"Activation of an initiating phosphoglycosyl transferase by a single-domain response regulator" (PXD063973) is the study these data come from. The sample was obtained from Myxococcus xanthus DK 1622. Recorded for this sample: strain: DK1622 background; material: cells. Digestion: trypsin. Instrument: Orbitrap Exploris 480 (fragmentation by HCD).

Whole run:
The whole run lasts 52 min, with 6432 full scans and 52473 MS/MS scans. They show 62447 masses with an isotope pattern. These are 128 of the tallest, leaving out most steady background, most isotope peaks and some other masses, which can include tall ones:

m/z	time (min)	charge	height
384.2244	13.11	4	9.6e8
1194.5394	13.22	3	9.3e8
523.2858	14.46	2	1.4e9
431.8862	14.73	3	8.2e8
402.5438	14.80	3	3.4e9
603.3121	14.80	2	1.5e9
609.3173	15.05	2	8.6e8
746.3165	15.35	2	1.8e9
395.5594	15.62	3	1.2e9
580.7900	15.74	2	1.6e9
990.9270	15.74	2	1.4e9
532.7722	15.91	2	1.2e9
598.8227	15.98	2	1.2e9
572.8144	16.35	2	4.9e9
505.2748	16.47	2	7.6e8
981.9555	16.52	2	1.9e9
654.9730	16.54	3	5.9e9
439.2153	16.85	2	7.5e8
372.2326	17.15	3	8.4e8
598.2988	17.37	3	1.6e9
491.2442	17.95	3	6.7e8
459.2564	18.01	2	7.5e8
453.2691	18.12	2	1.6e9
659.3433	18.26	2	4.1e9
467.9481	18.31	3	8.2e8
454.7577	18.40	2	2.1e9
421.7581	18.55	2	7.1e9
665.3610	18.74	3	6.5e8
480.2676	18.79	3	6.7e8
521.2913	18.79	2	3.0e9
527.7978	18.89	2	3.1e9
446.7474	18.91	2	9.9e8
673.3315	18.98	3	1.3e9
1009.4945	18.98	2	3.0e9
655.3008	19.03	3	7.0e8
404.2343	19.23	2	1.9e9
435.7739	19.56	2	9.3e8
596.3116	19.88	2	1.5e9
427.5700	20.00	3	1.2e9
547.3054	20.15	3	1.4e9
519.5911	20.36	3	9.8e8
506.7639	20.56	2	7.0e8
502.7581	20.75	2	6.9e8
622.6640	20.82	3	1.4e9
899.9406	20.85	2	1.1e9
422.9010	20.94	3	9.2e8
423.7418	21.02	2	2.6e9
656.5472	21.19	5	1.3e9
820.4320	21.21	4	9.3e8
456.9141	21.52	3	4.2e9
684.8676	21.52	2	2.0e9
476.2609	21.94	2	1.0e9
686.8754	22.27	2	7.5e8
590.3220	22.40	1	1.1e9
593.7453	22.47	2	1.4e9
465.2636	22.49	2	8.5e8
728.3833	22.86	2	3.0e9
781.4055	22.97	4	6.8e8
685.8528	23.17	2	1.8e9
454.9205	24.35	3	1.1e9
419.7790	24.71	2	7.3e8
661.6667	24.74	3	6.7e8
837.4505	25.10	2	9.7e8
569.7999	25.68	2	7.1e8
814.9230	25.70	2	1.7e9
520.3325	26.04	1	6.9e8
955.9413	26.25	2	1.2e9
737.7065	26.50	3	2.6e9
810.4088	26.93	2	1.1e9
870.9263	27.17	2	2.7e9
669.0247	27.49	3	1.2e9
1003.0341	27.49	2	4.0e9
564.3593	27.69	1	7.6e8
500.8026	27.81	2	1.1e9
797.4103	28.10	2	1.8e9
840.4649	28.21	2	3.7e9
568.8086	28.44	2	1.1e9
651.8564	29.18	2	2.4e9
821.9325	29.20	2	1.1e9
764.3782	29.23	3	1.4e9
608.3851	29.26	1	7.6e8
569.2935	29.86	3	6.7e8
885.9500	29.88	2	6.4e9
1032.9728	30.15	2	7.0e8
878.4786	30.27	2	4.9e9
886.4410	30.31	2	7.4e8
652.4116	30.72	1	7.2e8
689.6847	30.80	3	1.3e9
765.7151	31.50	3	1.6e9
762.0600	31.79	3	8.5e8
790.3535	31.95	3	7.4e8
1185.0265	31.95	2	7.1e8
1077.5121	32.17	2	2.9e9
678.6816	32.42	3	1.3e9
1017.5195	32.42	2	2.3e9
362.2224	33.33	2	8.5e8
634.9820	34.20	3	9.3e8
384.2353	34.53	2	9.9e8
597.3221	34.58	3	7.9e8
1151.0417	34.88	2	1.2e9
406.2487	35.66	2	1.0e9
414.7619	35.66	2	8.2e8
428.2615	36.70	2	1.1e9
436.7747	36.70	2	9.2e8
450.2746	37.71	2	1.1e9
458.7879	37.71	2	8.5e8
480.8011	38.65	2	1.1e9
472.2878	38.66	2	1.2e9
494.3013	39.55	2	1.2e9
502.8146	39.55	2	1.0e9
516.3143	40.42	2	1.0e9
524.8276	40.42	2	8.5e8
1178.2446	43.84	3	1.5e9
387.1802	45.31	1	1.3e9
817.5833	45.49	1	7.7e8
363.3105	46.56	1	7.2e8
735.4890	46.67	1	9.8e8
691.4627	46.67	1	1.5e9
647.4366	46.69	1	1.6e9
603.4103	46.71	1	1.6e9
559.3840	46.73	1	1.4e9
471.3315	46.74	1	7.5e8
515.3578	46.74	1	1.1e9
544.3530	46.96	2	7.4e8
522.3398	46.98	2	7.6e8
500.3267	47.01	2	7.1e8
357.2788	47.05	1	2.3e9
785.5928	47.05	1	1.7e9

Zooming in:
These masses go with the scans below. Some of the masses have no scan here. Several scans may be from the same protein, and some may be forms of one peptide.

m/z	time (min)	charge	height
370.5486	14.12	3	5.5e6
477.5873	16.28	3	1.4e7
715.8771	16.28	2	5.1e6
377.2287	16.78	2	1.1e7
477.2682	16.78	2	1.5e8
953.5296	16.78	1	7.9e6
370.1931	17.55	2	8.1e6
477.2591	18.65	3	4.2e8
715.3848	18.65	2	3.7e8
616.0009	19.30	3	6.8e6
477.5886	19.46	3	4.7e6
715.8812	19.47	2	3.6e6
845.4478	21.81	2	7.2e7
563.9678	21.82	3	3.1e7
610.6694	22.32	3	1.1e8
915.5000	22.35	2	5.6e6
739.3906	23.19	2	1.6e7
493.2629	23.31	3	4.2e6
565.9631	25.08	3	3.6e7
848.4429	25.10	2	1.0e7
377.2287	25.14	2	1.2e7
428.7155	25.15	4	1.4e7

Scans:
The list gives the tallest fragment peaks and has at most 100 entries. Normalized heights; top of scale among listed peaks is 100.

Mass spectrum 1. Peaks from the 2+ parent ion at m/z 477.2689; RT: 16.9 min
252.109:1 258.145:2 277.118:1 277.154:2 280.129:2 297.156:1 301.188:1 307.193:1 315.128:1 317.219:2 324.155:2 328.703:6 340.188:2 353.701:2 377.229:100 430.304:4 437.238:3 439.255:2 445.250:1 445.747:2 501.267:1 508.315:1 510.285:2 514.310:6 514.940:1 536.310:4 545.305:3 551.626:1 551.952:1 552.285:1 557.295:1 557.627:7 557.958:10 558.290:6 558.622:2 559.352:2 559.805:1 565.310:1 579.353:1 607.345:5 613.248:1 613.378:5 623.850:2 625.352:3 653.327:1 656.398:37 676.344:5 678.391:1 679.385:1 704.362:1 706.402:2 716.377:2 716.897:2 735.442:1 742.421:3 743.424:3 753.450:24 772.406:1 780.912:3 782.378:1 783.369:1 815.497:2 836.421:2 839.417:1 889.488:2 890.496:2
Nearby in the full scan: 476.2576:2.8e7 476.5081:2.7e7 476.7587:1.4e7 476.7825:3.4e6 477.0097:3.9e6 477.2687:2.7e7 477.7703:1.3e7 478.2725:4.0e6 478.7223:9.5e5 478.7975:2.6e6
Potential peptides: {"EAPPELVAK": "99%"}
Marked peaks:
y3: 317.219
y4: 430.304
y6: 656.398
y6^2: 328.703
y7: 753.450
y7^2: 377.229
y7-H2O: 735.442
b3-H2O: 280.129
internal PPE: 324.155
internal PEL: 340.188
internal PPEL: 437.238
internal PELV: 439.255
internal PPELV: 536.310
internal PPELVA: 607.345

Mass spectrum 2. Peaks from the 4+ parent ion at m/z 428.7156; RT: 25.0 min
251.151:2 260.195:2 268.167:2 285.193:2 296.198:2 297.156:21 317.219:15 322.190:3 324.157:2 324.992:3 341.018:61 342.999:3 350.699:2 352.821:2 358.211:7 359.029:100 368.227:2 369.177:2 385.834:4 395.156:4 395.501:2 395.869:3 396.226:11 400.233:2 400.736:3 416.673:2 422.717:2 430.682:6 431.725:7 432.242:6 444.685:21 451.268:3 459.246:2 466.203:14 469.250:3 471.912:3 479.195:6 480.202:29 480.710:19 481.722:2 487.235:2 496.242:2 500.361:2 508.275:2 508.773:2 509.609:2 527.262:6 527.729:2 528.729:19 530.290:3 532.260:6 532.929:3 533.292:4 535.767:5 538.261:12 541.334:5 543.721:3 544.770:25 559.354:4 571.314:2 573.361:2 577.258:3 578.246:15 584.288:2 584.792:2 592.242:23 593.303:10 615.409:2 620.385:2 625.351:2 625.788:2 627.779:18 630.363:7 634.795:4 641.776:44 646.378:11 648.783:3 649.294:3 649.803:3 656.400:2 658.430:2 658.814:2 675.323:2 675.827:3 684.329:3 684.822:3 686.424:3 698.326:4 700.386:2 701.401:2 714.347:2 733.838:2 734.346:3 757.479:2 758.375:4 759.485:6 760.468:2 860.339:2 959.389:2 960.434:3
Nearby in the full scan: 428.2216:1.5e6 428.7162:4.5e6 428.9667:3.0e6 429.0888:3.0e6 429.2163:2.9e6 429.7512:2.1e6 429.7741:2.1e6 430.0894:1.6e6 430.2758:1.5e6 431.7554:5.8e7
Potential peptides: {"VPAQMPPEAPPELVAK plus a calcium ion in place of two protons (+37.947 Da), site not determined": "40%"}
Marked peaks:
y3: 317.219
y5: 559.354
y6: 656.400
y9^2: 496.242
y10^2: 544.770
y11^2: 593.303
y12^2: 658.814
y14^2: 758.375
b3: 268.167
b4: 396.226
b5: 527.262
b9: 959.389
y5-H2O: 541.334
y7-H2O^2: 368.227
y9-H2O^2: 487.235
y10-H2O^2: 535.767
y11-H2O^2: 584.288
y11-NH3^2: 584.792
y12-H2O^2: 649.803

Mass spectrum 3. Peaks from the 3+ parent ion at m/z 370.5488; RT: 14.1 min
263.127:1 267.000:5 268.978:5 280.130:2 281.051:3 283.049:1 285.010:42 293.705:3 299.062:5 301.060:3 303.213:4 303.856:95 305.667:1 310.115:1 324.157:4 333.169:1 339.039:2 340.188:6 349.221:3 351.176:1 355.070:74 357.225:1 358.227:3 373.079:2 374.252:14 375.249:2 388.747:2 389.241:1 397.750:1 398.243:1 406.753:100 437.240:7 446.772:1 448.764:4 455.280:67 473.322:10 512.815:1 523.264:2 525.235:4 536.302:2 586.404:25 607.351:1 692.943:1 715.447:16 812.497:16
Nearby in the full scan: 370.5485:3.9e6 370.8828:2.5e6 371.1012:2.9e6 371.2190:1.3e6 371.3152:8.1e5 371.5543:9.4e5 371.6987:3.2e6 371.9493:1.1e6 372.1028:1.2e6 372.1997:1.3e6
Relative to scan 1, this peptide measures about 156.10 Da heavier. Shifted by that mass, divided by the ion's charge: scan 1's y3 to 473.322 (y4 here), y4 to 586.404 (y5 here), y6 to 812.497 (y7 here), y6^2 to 406.753 (y7^2 here), y7^2 to 455.280 (y8^2 here).
Potential peptides: {"EAPPELVAKR": "99%"}
Marked peaks:
y2: 303.213
y3: 374.252
y4: 473.322
y5: 586.404
y5^2: 293.705
y6: 715.447
y6^2: 358.227
y7: 812.497
y7^2: 406.753
y8^2: 455.280
y8^3: 303.856
y3-NH3: 357.225
y6-H2O^2: 349.221
y7-H2O^2: 397.750
y7-NH3^2: 398.243
y8-NH3^2: 446.772
b3-H2O: 280.130
internal PPE: 324.157
internal PEL: 340.188
internal PPEL: 437.240

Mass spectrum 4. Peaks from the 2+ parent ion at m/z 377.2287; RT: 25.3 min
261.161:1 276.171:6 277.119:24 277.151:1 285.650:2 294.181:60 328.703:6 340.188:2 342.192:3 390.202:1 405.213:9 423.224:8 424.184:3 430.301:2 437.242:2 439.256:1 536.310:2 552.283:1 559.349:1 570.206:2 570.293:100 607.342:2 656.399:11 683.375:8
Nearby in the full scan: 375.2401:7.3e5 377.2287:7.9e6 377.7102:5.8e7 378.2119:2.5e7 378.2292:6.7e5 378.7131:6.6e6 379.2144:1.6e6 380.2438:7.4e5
Relative to scan 1, this peptide measures about 200.08 Da lighter. The peaks in common include scan 1's y4, y6 and y6^2.
Potential peptides: {"PPELVAK": "90%"}
Marked peaks:
y4: 430.301
y5: 559.349
y6: 656.399
y6^2: 328.703
b4: 437.242
b5: 536.310
b6: 607.342

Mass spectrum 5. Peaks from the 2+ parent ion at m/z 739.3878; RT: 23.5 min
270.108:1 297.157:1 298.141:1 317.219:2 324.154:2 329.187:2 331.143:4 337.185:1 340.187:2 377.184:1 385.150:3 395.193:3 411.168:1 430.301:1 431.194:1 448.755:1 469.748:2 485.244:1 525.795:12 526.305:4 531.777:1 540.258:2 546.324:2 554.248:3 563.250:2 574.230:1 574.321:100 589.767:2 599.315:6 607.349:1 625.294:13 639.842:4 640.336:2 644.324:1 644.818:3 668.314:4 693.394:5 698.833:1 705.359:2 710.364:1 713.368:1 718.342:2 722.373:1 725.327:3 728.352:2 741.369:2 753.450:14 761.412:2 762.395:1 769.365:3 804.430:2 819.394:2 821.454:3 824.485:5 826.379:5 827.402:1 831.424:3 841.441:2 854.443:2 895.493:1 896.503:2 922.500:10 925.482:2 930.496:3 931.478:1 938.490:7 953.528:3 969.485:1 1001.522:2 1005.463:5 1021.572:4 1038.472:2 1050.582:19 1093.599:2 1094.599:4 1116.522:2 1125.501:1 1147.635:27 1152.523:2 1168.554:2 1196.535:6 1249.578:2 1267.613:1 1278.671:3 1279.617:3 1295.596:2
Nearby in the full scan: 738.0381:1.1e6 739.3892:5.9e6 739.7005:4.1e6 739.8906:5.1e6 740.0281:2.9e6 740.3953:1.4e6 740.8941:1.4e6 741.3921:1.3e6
Against scan 1, this peptide measures about 524.24 Da heavier. Shared peaks include that scan's y3, y4 and y7.
Potential peptides: {"AQMPPEAPPELVAK": "99%"}
Marked peaks:
y3: 317.219
y4: 430.301
y7: 753.450
y8: 824.485
y9: 953.528
y10: 1050.582
y10^2: 525.795
y11: 1147.635
y11^2: 574.321
y12: 1278.671
y12^2: 639.842
b3: 331.143
b7: 725.327
b4-NH3: 411.168
internal PEA: 298.141
internal PPE: 324.154
internal PEL: 340.187
internal PPEA: 395.193
internal PPELVA: 607.349

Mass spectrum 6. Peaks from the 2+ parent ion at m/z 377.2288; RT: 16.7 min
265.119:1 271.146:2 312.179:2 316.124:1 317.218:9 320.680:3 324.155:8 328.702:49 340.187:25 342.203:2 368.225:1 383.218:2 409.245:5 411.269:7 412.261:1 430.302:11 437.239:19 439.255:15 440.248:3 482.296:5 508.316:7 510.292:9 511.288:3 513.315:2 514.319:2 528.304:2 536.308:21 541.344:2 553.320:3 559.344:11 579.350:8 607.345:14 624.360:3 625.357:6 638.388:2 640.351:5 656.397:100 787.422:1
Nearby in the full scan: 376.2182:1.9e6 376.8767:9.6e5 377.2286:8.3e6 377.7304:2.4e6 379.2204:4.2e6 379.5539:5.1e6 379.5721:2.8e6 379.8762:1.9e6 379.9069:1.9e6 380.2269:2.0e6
Same precursor as scan 4, but 9 min earlier. Recurring here: that scan's b4, b5, b6, y4, y5, y6 and y6^2.
Potential peptides: {"PPELVAK": "99%"}
Marked peaks:
y3: 317.218
y4: 430.302
y5: 559.344
y6: 656.397
y6^2: 328.702
b3: 324.155
b4: 437.239
b5: 536.308
b6: 607.345
y6-H2O: 638.388
a4: 409.245
a5: 508.316
a6: 579.350
prec-H2O^2: 368.225
internal PEL: 340.187
internal ELV: 342.203
internal PELV: 439.255
internal PELVA: 510.292

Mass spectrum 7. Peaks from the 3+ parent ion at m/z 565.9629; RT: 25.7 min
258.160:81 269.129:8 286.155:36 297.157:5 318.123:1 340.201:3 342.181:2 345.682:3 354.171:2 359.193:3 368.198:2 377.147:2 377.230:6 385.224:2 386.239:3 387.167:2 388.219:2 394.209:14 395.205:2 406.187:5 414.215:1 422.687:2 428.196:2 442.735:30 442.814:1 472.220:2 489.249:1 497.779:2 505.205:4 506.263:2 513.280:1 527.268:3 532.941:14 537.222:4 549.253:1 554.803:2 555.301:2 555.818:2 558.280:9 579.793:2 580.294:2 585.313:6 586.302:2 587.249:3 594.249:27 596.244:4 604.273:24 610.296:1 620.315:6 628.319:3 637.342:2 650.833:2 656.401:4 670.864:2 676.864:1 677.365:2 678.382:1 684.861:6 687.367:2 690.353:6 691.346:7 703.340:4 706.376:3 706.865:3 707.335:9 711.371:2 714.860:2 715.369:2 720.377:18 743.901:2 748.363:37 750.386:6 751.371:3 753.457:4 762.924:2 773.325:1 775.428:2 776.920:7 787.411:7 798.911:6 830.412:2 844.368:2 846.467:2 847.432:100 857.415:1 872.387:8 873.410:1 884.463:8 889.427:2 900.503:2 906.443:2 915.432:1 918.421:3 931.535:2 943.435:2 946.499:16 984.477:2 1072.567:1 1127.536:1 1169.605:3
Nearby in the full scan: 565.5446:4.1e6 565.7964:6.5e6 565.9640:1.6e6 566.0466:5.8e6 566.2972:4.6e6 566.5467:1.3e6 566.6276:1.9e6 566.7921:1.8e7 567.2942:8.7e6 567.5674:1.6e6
Potential peptides: {"VPAQMPPEAPPELVAK and a sodium ion in place of a proton (+21.982 Da), position not fixed by the fragments": "40%"}
Marked peaks:
y6: 656.401
y7: 753.457
y7^2: 377.230
y10: 1072.567
y11: 1169.605
y11^2: 585.313
y12^2: 650.833
y13^2: 714.860
y14^2: 750.386
y15^2: 798.911
y15^3: 532.941
b5: 527.268
b8: 872.387
b9: 943.435

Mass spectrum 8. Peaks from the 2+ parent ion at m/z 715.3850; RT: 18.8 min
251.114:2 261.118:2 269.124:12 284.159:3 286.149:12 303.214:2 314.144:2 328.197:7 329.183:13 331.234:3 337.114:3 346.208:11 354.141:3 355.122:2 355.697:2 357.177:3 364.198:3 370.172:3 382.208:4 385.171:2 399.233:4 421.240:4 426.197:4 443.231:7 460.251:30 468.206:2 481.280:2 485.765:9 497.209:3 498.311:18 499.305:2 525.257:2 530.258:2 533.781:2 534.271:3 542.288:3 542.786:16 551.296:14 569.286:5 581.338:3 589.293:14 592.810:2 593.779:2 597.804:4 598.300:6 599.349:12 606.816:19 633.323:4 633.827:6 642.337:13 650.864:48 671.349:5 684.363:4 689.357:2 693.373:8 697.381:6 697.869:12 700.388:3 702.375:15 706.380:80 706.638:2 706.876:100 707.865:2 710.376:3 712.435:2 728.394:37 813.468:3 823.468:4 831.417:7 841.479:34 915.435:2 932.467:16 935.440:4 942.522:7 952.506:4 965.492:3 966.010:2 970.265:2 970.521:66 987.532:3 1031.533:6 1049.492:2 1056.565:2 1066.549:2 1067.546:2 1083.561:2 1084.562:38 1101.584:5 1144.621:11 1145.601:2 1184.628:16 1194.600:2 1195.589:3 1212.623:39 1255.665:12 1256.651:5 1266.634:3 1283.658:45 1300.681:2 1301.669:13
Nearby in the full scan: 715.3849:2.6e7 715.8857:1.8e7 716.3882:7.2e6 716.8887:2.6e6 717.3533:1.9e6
Potential peptides: {"ERLVTELENQAK": "99%"}
Marked peaks:
y3: 346.208
y4: 460.251
y5: 589.293
y6: 702.375
y7: 831.417
y8: 932.467
y9: 1031.533
y10: 1144.621
y11^2: 650.864
b2: 286.149
b3: 399.233
b5: 599.349
b6: 728.394
b7: 841.479
b7^2: 421.240
b8: 970.521
b8^2: 485.765
b9: 1084.562
b9^2: 542.786
b10: 1212.623
b10^2: 606.816
b11: 1283.658
b11^2: 642.337
y3-H2O: 328.197
y3-NH3: 329.183
y6-H2O: 684.363
y8-NH3: 915.435
b2-NH3: 269.124
b3-NH3: 382.208
b4-NH3: 481.280
b5-H2O: 581.338
b6-H2O: 710.376
b6-H2O^2: 355.697
b7-H2O: 823.468
b8-H2O: 952.506
b9-H2O: 1066.549
b9-NH3: 1067.546
b9-H2O^2: 533.781
b9-NH3^2: 534.271
b10-H2O: 1194.600
b10-NH3: 1195.589
b10-H2O^2: 597.804
b10-NH3^2: 598.300
b11-NH3: 1266.634
b11-H2O^2: 633.323
b11-NH3^2: 633.827
a8: 942.522
a9: 1056.565
a10: 1184.628
a11: 1255.665
prec-H2O^2: 706.380
prec-NH3^2: 706.876
internal NQA: 314.144
internal LEN: 357.177

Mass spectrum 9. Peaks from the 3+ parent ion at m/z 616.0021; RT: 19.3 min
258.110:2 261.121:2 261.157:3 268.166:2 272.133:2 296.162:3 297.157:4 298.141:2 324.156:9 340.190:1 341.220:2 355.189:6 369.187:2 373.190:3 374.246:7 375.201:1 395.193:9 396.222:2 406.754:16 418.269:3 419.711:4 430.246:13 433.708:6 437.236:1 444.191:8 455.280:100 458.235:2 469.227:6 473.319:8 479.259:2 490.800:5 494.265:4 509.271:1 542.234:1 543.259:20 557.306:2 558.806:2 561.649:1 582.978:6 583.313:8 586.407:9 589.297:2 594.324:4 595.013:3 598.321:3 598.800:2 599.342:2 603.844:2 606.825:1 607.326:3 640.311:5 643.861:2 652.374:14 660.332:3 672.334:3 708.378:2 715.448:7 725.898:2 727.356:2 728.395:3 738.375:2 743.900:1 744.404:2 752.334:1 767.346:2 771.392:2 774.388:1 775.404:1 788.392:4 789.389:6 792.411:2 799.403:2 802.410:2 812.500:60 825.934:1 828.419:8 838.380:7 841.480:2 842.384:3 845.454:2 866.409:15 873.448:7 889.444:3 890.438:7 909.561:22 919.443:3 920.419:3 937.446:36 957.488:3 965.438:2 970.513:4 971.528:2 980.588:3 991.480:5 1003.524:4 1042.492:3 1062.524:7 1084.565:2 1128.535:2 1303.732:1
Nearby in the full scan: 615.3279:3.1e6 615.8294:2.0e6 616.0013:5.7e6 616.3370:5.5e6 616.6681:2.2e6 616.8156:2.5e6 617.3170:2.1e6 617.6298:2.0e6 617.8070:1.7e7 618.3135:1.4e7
Against scan 3, this peptide measures about 736.36 Da heavier. The peaks in common include that scan's y3, y4, y5, y6, y7, y7^2 and y8^2.
Potential peptides: {"VPAQM[+15.9949]PPEAPPELVAKR": "95%", "PVAQM[+15.9949]PPEAPPELVAKR": "5%"}
These differ by one swap of neighbours.
Marked peaks, assuming the first:
y3: 374.246
y4: 473.319
y5: 586.407
y6: 715.448
y7: 812.500
y7^2: 406.754
y8: 909.561
y8^2: 455.280
y9: 980.588
y9^2: 490.800
y11^2: 603.844
y12: 1303.732
y12^2: 652.374
y13^2: 725.898
y16^3: 582.978
b3: 268.166
b4: 396.222
b5: 543.259
b6: 640.311
b8: 866.409
b9: 937.446
y12-NH3^2: 643.861
b5-CH4SO: 479.259
b8-CH4SO: 802.410
b9-CH4SO: 873.448
b9-H2O: 919.443
b9-NH3: 920.419
internal PAQ: 297.157
internal PEA: 298.141
internal PPE: 324.156
internal PEL: 340.190
internal PPEA: 395.193
internal PAQM[+15.9949]: 444.191
internal PPEAPP: 589.297
y16^3 iso1: 583.313

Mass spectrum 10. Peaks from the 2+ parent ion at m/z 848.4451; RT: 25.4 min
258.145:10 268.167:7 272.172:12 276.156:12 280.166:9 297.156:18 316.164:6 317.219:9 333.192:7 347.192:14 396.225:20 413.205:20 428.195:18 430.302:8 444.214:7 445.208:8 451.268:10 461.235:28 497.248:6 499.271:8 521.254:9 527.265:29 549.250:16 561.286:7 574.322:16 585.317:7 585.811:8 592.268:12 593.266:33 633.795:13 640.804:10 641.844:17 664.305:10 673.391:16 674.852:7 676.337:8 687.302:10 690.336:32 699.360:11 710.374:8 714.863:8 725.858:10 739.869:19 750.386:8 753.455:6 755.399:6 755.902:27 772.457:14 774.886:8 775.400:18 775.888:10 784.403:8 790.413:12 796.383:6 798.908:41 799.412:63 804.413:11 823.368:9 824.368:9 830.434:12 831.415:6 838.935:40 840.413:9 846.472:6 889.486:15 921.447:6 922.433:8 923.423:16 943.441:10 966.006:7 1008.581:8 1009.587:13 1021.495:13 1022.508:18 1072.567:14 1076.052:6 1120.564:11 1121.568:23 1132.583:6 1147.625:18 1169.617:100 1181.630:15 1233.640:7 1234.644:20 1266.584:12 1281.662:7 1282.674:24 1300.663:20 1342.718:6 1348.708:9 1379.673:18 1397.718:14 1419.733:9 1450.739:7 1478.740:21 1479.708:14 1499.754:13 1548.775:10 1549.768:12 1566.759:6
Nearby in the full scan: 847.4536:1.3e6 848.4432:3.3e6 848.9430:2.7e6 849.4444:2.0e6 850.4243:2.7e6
Against scan 5, this peptide measures about 218.11 Da heavier. The peaks in common include scan 5's y3, y4 and y7. Moved by the same mass: that scan's b7 to 943.441 (b9 here).
Potential peptides: {"VPAQMPPEAPPELVAK with a sodium ion in place of a proton (+21.982 Da); the site is not settled": "90%"}
Marked peaks:
y3: 317.219
y4: 430.302
y7: 753.455
y10: 1072.567
y11: 1169.617
y11^2: 585.317
y12: 1300.663
y13^2: 714.863
y14: 1499.754
y14^2: 750.386
y15^2: 798.908
b3: 268.167
b4: 396.225
b5: 527.265
b9: 943.441
b12: 1266.584
b13: 1379.673
b14: 1478.740
b15: 1549.768
a5: 499.271
a14: 1450.739
internal PAQ: 297.156
internal PAQM: 428.195
y15^2 iso1: 799.412

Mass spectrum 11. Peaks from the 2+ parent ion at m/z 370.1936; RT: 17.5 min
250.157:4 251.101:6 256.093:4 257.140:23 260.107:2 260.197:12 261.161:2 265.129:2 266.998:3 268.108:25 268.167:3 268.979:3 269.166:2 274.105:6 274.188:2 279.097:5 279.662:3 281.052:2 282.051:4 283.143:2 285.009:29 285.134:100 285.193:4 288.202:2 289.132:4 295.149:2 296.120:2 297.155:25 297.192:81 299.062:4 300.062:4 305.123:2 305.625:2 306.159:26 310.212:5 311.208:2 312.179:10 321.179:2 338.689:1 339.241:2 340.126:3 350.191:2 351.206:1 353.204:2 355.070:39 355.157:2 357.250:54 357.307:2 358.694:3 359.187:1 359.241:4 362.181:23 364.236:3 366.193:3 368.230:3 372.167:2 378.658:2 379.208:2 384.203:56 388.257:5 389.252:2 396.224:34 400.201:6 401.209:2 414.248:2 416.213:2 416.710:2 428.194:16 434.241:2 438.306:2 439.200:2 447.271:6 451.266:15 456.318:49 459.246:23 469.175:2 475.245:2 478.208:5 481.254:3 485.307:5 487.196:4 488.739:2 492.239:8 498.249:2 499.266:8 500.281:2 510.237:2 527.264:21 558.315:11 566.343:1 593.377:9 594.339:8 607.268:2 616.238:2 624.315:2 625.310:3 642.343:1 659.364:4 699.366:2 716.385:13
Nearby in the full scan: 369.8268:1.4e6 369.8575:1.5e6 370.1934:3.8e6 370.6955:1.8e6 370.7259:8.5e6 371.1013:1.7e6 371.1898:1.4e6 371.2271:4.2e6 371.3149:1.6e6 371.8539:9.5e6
Potential peptides: unassigned

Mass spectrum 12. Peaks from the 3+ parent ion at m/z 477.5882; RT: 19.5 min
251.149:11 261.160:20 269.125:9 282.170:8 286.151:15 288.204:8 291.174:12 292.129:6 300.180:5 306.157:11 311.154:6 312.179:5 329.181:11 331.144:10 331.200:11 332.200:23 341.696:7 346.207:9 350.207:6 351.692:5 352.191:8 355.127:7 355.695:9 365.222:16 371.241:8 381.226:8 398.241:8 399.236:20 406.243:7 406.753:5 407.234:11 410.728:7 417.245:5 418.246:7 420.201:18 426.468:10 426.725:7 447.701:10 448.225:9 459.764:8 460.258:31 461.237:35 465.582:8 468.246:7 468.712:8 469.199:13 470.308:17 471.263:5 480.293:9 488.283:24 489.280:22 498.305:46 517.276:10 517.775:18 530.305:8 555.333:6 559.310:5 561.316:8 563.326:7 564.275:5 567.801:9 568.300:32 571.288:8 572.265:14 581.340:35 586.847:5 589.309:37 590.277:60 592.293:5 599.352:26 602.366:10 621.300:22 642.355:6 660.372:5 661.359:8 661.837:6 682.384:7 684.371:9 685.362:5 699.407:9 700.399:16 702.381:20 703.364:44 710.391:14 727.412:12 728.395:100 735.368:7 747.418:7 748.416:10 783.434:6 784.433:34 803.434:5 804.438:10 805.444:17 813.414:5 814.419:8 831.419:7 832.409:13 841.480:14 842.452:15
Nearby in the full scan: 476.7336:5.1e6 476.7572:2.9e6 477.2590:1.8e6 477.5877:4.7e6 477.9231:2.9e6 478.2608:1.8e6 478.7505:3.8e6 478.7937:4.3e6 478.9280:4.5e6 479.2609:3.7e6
Relative to scan 8, this peptide measures about 0.99 Da heavier. The peaks in common include scan 8's b2, b3, b5, b6, b7 and y3. Shifted by that mass: that scan's y4 to 461.237, y5 to 590.277, y6 to 703.364, y7 to 832.409.
Potential peptides: {"ERLVTELEN[+0.9840]QAK": "98%"}
Marked peaks:
y3: 346.207
y4: 461.237
y5: 590.277
y6: 703.364
y7: 832.409
b2: 286.151
b3: 399.236
b4: 498.305
b5: 599.352
b5^2: 300.180
b6: 728.395
b7: 841.480
y3-NH3: 329.181
y5-H2O: 572.265
y11-H2O^2: 642.355
b2-NH3: 269.125
b3-H2O: 381.226
b4-H2O: 480.293
b5-H2O: 581.340
b5-H2O^2: 291.174
b6-H2O: 710.391
b6-H2O^2: 355.695
a3: 371.241
a4: 470.308
a6: 700.399

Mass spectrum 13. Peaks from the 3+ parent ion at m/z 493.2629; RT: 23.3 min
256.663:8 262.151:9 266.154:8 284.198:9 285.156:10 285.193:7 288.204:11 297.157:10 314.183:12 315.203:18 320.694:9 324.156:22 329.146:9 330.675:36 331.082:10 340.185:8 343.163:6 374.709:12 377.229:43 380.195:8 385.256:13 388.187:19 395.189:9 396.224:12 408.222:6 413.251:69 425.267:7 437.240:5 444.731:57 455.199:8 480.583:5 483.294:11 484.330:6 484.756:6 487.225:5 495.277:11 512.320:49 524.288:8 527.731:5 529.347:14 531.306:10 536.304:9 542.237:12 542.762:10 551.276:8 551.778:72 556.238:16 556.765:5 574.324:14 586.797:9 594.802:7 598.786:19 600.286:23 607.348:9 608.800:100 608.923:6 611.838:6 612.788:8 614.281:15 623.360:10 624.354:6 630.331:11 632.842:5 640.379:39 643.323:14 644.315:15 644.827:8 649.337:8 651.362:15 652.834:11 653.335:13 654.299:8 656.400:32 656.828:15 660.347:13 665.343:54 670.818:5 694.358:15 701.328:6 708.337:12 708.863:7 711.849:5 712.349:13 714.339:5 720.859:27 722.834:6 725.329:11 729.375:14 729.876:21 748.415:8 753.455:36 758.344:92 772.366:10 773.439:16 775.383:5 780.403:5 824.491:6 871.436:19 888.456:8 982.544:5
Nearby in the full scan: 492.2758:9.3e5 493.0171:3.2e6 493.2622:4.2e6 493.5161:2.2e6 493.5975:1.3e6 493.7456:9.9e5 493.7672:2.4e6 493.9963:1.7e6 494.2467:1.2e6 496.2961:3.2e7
Potential peptides: {"AQMPPEAPPELVAK": "45%"}
Marked peaks:
y6: 656.400
y7: 753.455
y7^2: 377.229
y8: 824.491
y11^2: 574.324
b6: 654.299
b7: 725.329

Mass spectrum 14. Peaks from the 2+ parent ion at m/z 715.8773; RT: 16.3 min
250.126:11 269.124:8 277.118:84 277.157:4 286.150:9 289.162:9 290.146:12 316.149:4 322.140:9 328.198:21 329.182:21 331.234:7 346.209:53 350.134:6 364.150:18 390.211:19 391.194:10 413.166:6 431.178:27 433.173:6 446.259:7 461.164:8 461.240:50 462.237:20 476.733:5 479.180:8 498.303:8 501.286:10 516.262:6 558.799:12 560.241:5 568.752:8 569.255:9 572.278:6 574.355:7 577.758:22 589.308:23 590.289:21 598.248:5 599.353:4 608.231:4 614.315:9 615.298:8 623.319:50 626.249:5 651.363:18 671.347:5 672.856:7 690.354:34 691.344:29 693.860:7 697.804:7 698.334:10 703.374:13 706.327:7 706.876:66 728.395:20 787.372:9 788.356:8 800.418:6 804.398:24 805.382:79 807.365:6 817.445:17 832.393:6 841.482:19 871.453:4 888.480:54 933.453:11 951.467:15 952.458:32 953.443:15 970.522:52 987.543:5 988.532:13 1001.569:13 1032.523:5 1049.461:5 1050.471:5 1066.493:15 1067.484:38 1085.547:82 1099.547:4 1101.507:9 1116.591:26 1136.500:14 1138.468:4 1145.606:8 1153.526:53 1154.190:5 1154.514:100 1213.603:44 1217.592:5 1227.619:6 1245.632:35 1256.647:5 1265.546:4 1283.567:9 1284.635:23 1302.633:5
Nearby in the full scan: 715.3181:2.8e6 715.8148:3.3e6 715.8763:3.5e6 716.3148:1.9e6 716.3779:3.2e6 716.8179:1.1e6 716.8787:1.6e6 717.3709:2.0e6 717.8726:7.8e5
The same neutral mass as scan 12, at another charge, but 3 min earlier. Recurring here: scan 12's b5, b6, b7, y3, y4, y5, y6 and y7.
Potential peptides: {"ERLVTELEN[+0.9840]QAK": "99%"}
Marked peaks:
y3: 346.209
y4: 461.240
y5: 590.289
y6: 703.374
y7: 832.393
y8: 933.453
y9: 1032.523
y10: 1145.606
y11^2: 651.363
b2: 286.150
b4: 498.303
b5: 599.353
b6: 728.395
b7: 841.482
b8: 970.522
b9: 1085.547
b10: 1213.603
b11: 1284.635
y3-H2O: 328.198
y3-NH3: 329.182
y5-H2O: 572.278
b2-NH3: 269.124
a11: 1256.647
prec-H2O^2: 706.876

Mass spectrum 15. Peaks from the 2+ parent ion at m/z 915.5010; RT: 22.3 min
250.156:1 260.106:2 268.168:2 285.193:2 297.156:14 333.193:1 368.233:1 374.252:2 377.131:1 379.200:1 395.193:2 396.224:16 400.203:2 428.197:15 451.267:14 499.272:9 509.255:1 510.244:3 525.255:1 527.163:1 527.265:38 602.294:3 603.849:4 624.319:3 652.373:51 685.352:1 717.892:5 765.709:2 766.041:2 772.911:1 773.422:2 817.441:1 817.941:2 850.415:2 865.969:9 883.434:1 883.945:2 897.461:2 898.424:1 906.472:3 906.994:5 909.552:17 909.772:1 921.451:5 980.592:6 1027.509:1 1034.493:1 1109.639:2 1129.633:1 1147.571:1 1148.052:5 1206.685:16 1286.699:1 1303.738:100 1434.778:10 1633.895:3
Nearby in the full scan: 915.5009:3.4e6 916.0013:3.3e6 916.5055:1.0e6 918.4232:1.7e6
Relative to scan 9, this peptide measures about 16.00 Da lighter. The peaks in common include scan 9's b3, b4, y3, y8, y9, y11^2, y12 and y12^2. Shifted by that mass, divided by the ion's charge: that scan's b5 to 527.265, b6 to 624.319, b8 to 850.415, b9 to 921.451, y13^2 to 717.892.
Potential peptides: {"VPAQMPPEAPPELVAKR": "99%"}
Marked peaks:
y3: 374.252
y8: 909.552
y9: 980.592
y10: 1109.639
y11: 1206.685
y11^2: 603.849
y12: 1303.738
y12^2: 652.373
y13: 1434.778
y13^2: 717.892
y15^2: 817.441
y16^2: 865.969
b3: 268.168
b4: 396.224
b5: 527.265
b6: 624.319
b8: 850.415
b9: 921.451
y14-H2O^2: 772.911
b3-H2O: 250.156
b4-NH3: 379.200
b5-H2O: 509.255
b5-NH3: 510.244
a5: 499.272
prec-NH3^2: 906.994
internal QM: 260.106
internal PAQ: 297.156
internal PPEA: 395.193
internal PAQM: 428.197
y15^2 iso1: 817.941

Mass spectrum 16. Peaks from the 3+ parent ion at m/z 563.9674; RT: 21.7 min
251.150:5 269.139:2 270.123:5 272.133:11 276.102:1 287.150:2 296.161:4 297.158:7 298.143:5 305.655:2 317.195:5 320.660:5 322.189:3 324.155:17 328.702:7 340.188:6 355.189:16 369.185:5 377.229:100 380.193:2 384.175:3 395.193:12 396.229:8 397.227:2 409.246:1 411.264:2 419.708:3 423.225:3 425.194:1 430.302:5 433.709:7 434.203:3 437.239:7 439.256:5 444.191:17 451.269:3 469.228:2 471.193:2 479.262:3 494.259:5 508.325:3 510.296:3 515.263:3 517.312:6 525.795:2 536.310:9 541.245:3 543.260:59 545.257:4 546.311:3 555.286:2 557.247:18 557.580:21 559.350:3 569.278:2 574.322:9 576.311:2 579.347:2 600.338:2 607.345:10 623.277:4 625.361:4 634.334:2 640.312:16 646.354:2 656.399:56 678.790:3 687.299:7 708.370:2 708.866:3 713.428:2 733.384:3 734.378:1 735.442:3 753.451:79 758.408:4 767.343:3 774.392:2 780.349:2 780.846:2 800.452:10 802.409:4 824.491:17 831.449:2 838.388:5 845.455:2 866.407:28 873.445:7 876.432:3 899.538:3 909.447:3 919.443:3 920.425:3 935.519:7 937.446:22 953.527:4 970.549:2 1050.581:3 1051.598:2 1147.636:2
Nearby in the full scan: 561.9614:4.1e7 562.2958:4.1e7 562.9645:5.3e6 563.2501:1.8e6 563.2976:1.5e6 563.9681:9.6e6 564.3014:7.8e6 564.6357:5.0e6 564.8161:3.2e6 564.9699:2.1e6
Against scan 9, the neutral mass is about 156.10 Da lighter. The peaks in common include that scan's b4, b5, b6, b8 and b9. Shifted by that mass, divided by the ion's charge: that scan's y5 to 430.302 (y4 here), y6 to 559.350 (y5 here), y7 to 656.399 (y6 here), y7^2 to 328.702 (y6^2 here), y8 to 753.451 (y7 here).
Potential peptides: {"VPAQM[+15.9949]PPEAPPELVAK": "95%"}
Marked peaks:
y4: 430.302
y5: 559.350
y6: 656.399
y6^2: 328.702
y7: 753.451
y7^2: 377.229
y8: 824.491
y9: 953.527
y10: 1050.581
y10^2: 525.795
y11: 1147.636
y11^2: 574.322
b4: 396.229
b5: 543.260
b6: 640.312
b8: 866.407
b9: 937.446
y7-H2O: 735.442
y9-H2O: 935.519
b5-CH4SO: 479.262
b6-CH4SO: 576.311
b8-CH4SO: 802.409
b9-CH4SO: 873.445
b9-H2O: 919.443
b9-NH3: 920.425
a5: 515.263
a9: 909.447
internal QM[+15.9949]: 276.102
internal PAQ: 297.158
internal PEA: 298.143
internal PPE: 324.155
internal PEL: 340.188
internal PPEA: 395.193
internal PPEL: 437.239
internal PELV: 439.256
internal PAQM[+15.9949]: 444.191
internal M[+15.9949]PPE: 471.193
internal PELVA: 510.296
internal PPELV: 536.310
internal PAQM[+15.9949]P: 541.245
internal PPELVA: 607.345

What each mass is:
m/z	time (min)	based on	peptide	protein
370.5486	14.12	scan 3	EAPPELVAKR	Uncharacterized protein (Q1D9J9)
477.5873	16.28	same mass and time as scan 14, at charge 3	ERLVTELEN[+0.9840]QAK	Uncharacterized protein (Q1D9J9)
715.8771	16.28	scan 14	ERLVTELEN[+0.9840]QAK	Uncharacterized protein (Q1D9J9)
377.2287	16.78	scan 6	PPELVAK	Uncharacterized protein (Q1D9J9)
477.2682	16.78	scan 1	EAPPELVAK	Uncharacterized protein (Q1D9J9)
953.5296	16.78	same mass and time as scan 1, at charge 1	EAPPELVAK	Uncharacterized protein (Q1D9J9)
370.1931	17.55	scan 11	unassigned	-
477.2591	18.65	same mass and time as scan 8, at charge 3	ERLVTELENQAK	Uncharacterized protein (Q1D9J9)
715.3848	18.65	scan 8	ERLVTELENQAK	Uncharacterized protein (Q1D9J9)
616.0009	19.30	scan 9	VPAQM[+15.9949]PPEAPPELVAKR	Uncharacterized protein (Q1D9J9)
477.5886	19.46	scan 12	ERLVTELEN[+0.9840]QAK	Uncharacterized protein (Q1D9J9)
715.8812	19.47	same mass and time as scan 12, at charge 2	ERLVTELEN[+0.9840]QAK	Uncharacterized protein (Q1D9J9)
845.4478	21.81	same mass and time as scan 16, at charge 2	VPAQM[+15.9949]PPEAPPELVAK	Uncharacterized protein (Q1D9J9)
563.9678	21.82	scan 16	VPAQM[+15.9949]PPEAPPELVAK	Uncharacterized protein (Q1D9J9)
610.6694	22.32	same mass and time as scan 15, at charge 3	VPAQMPPEAPPELVAKR	Uncharacterized protein (Q1D9J9)
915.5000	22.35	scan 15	VPAQMPPEAPPELVAKR	Uncharacterized protein (Q1D9J9)
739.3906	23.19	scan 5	AQMPPEAPPELVAK	Uncharacterized protein (Q1D9J9)
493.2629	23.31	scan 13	AQMPPEAPPELVAK (only a guess)	Uncharacterized protein (Q1D9J9), if the peptide is right
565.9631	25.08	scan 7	VPAQMPPEAPPELVAK plus a sodium ion in place of a proton (+21.982 Da), site not determined (only a guess)	Uncharacterized protein (Q1D9J9), if the peptide is right
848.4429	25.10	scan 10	VPAQMPPEAPPELVAK with a sodium ion in place of a proton (+21.982 Da); the site is not settled	Uncharacterized protein (Q1D9J9)
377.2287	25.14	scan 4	PPELVAK	Uncharacterized protein (Q1D9J9)
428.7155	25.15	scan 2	VPAQMPPEAPPELVAK and a calcium ion in place of two protons (+37.947 Da), position not fixed by the fragments (only a guess)	Uncharacterized protein (Q1D9J9), if the peptide is right

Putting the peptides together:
- Scans 1, 3, 4, 5, 6, 8, 9, 10, 12, 14, 15 and 16: 7 peptides of Uncharacterized protein (MXAN_2454, Q1D9J9). These scans cover residues 10-38 of its 193 residues. Scans 2, 7 and 13 may belong here too.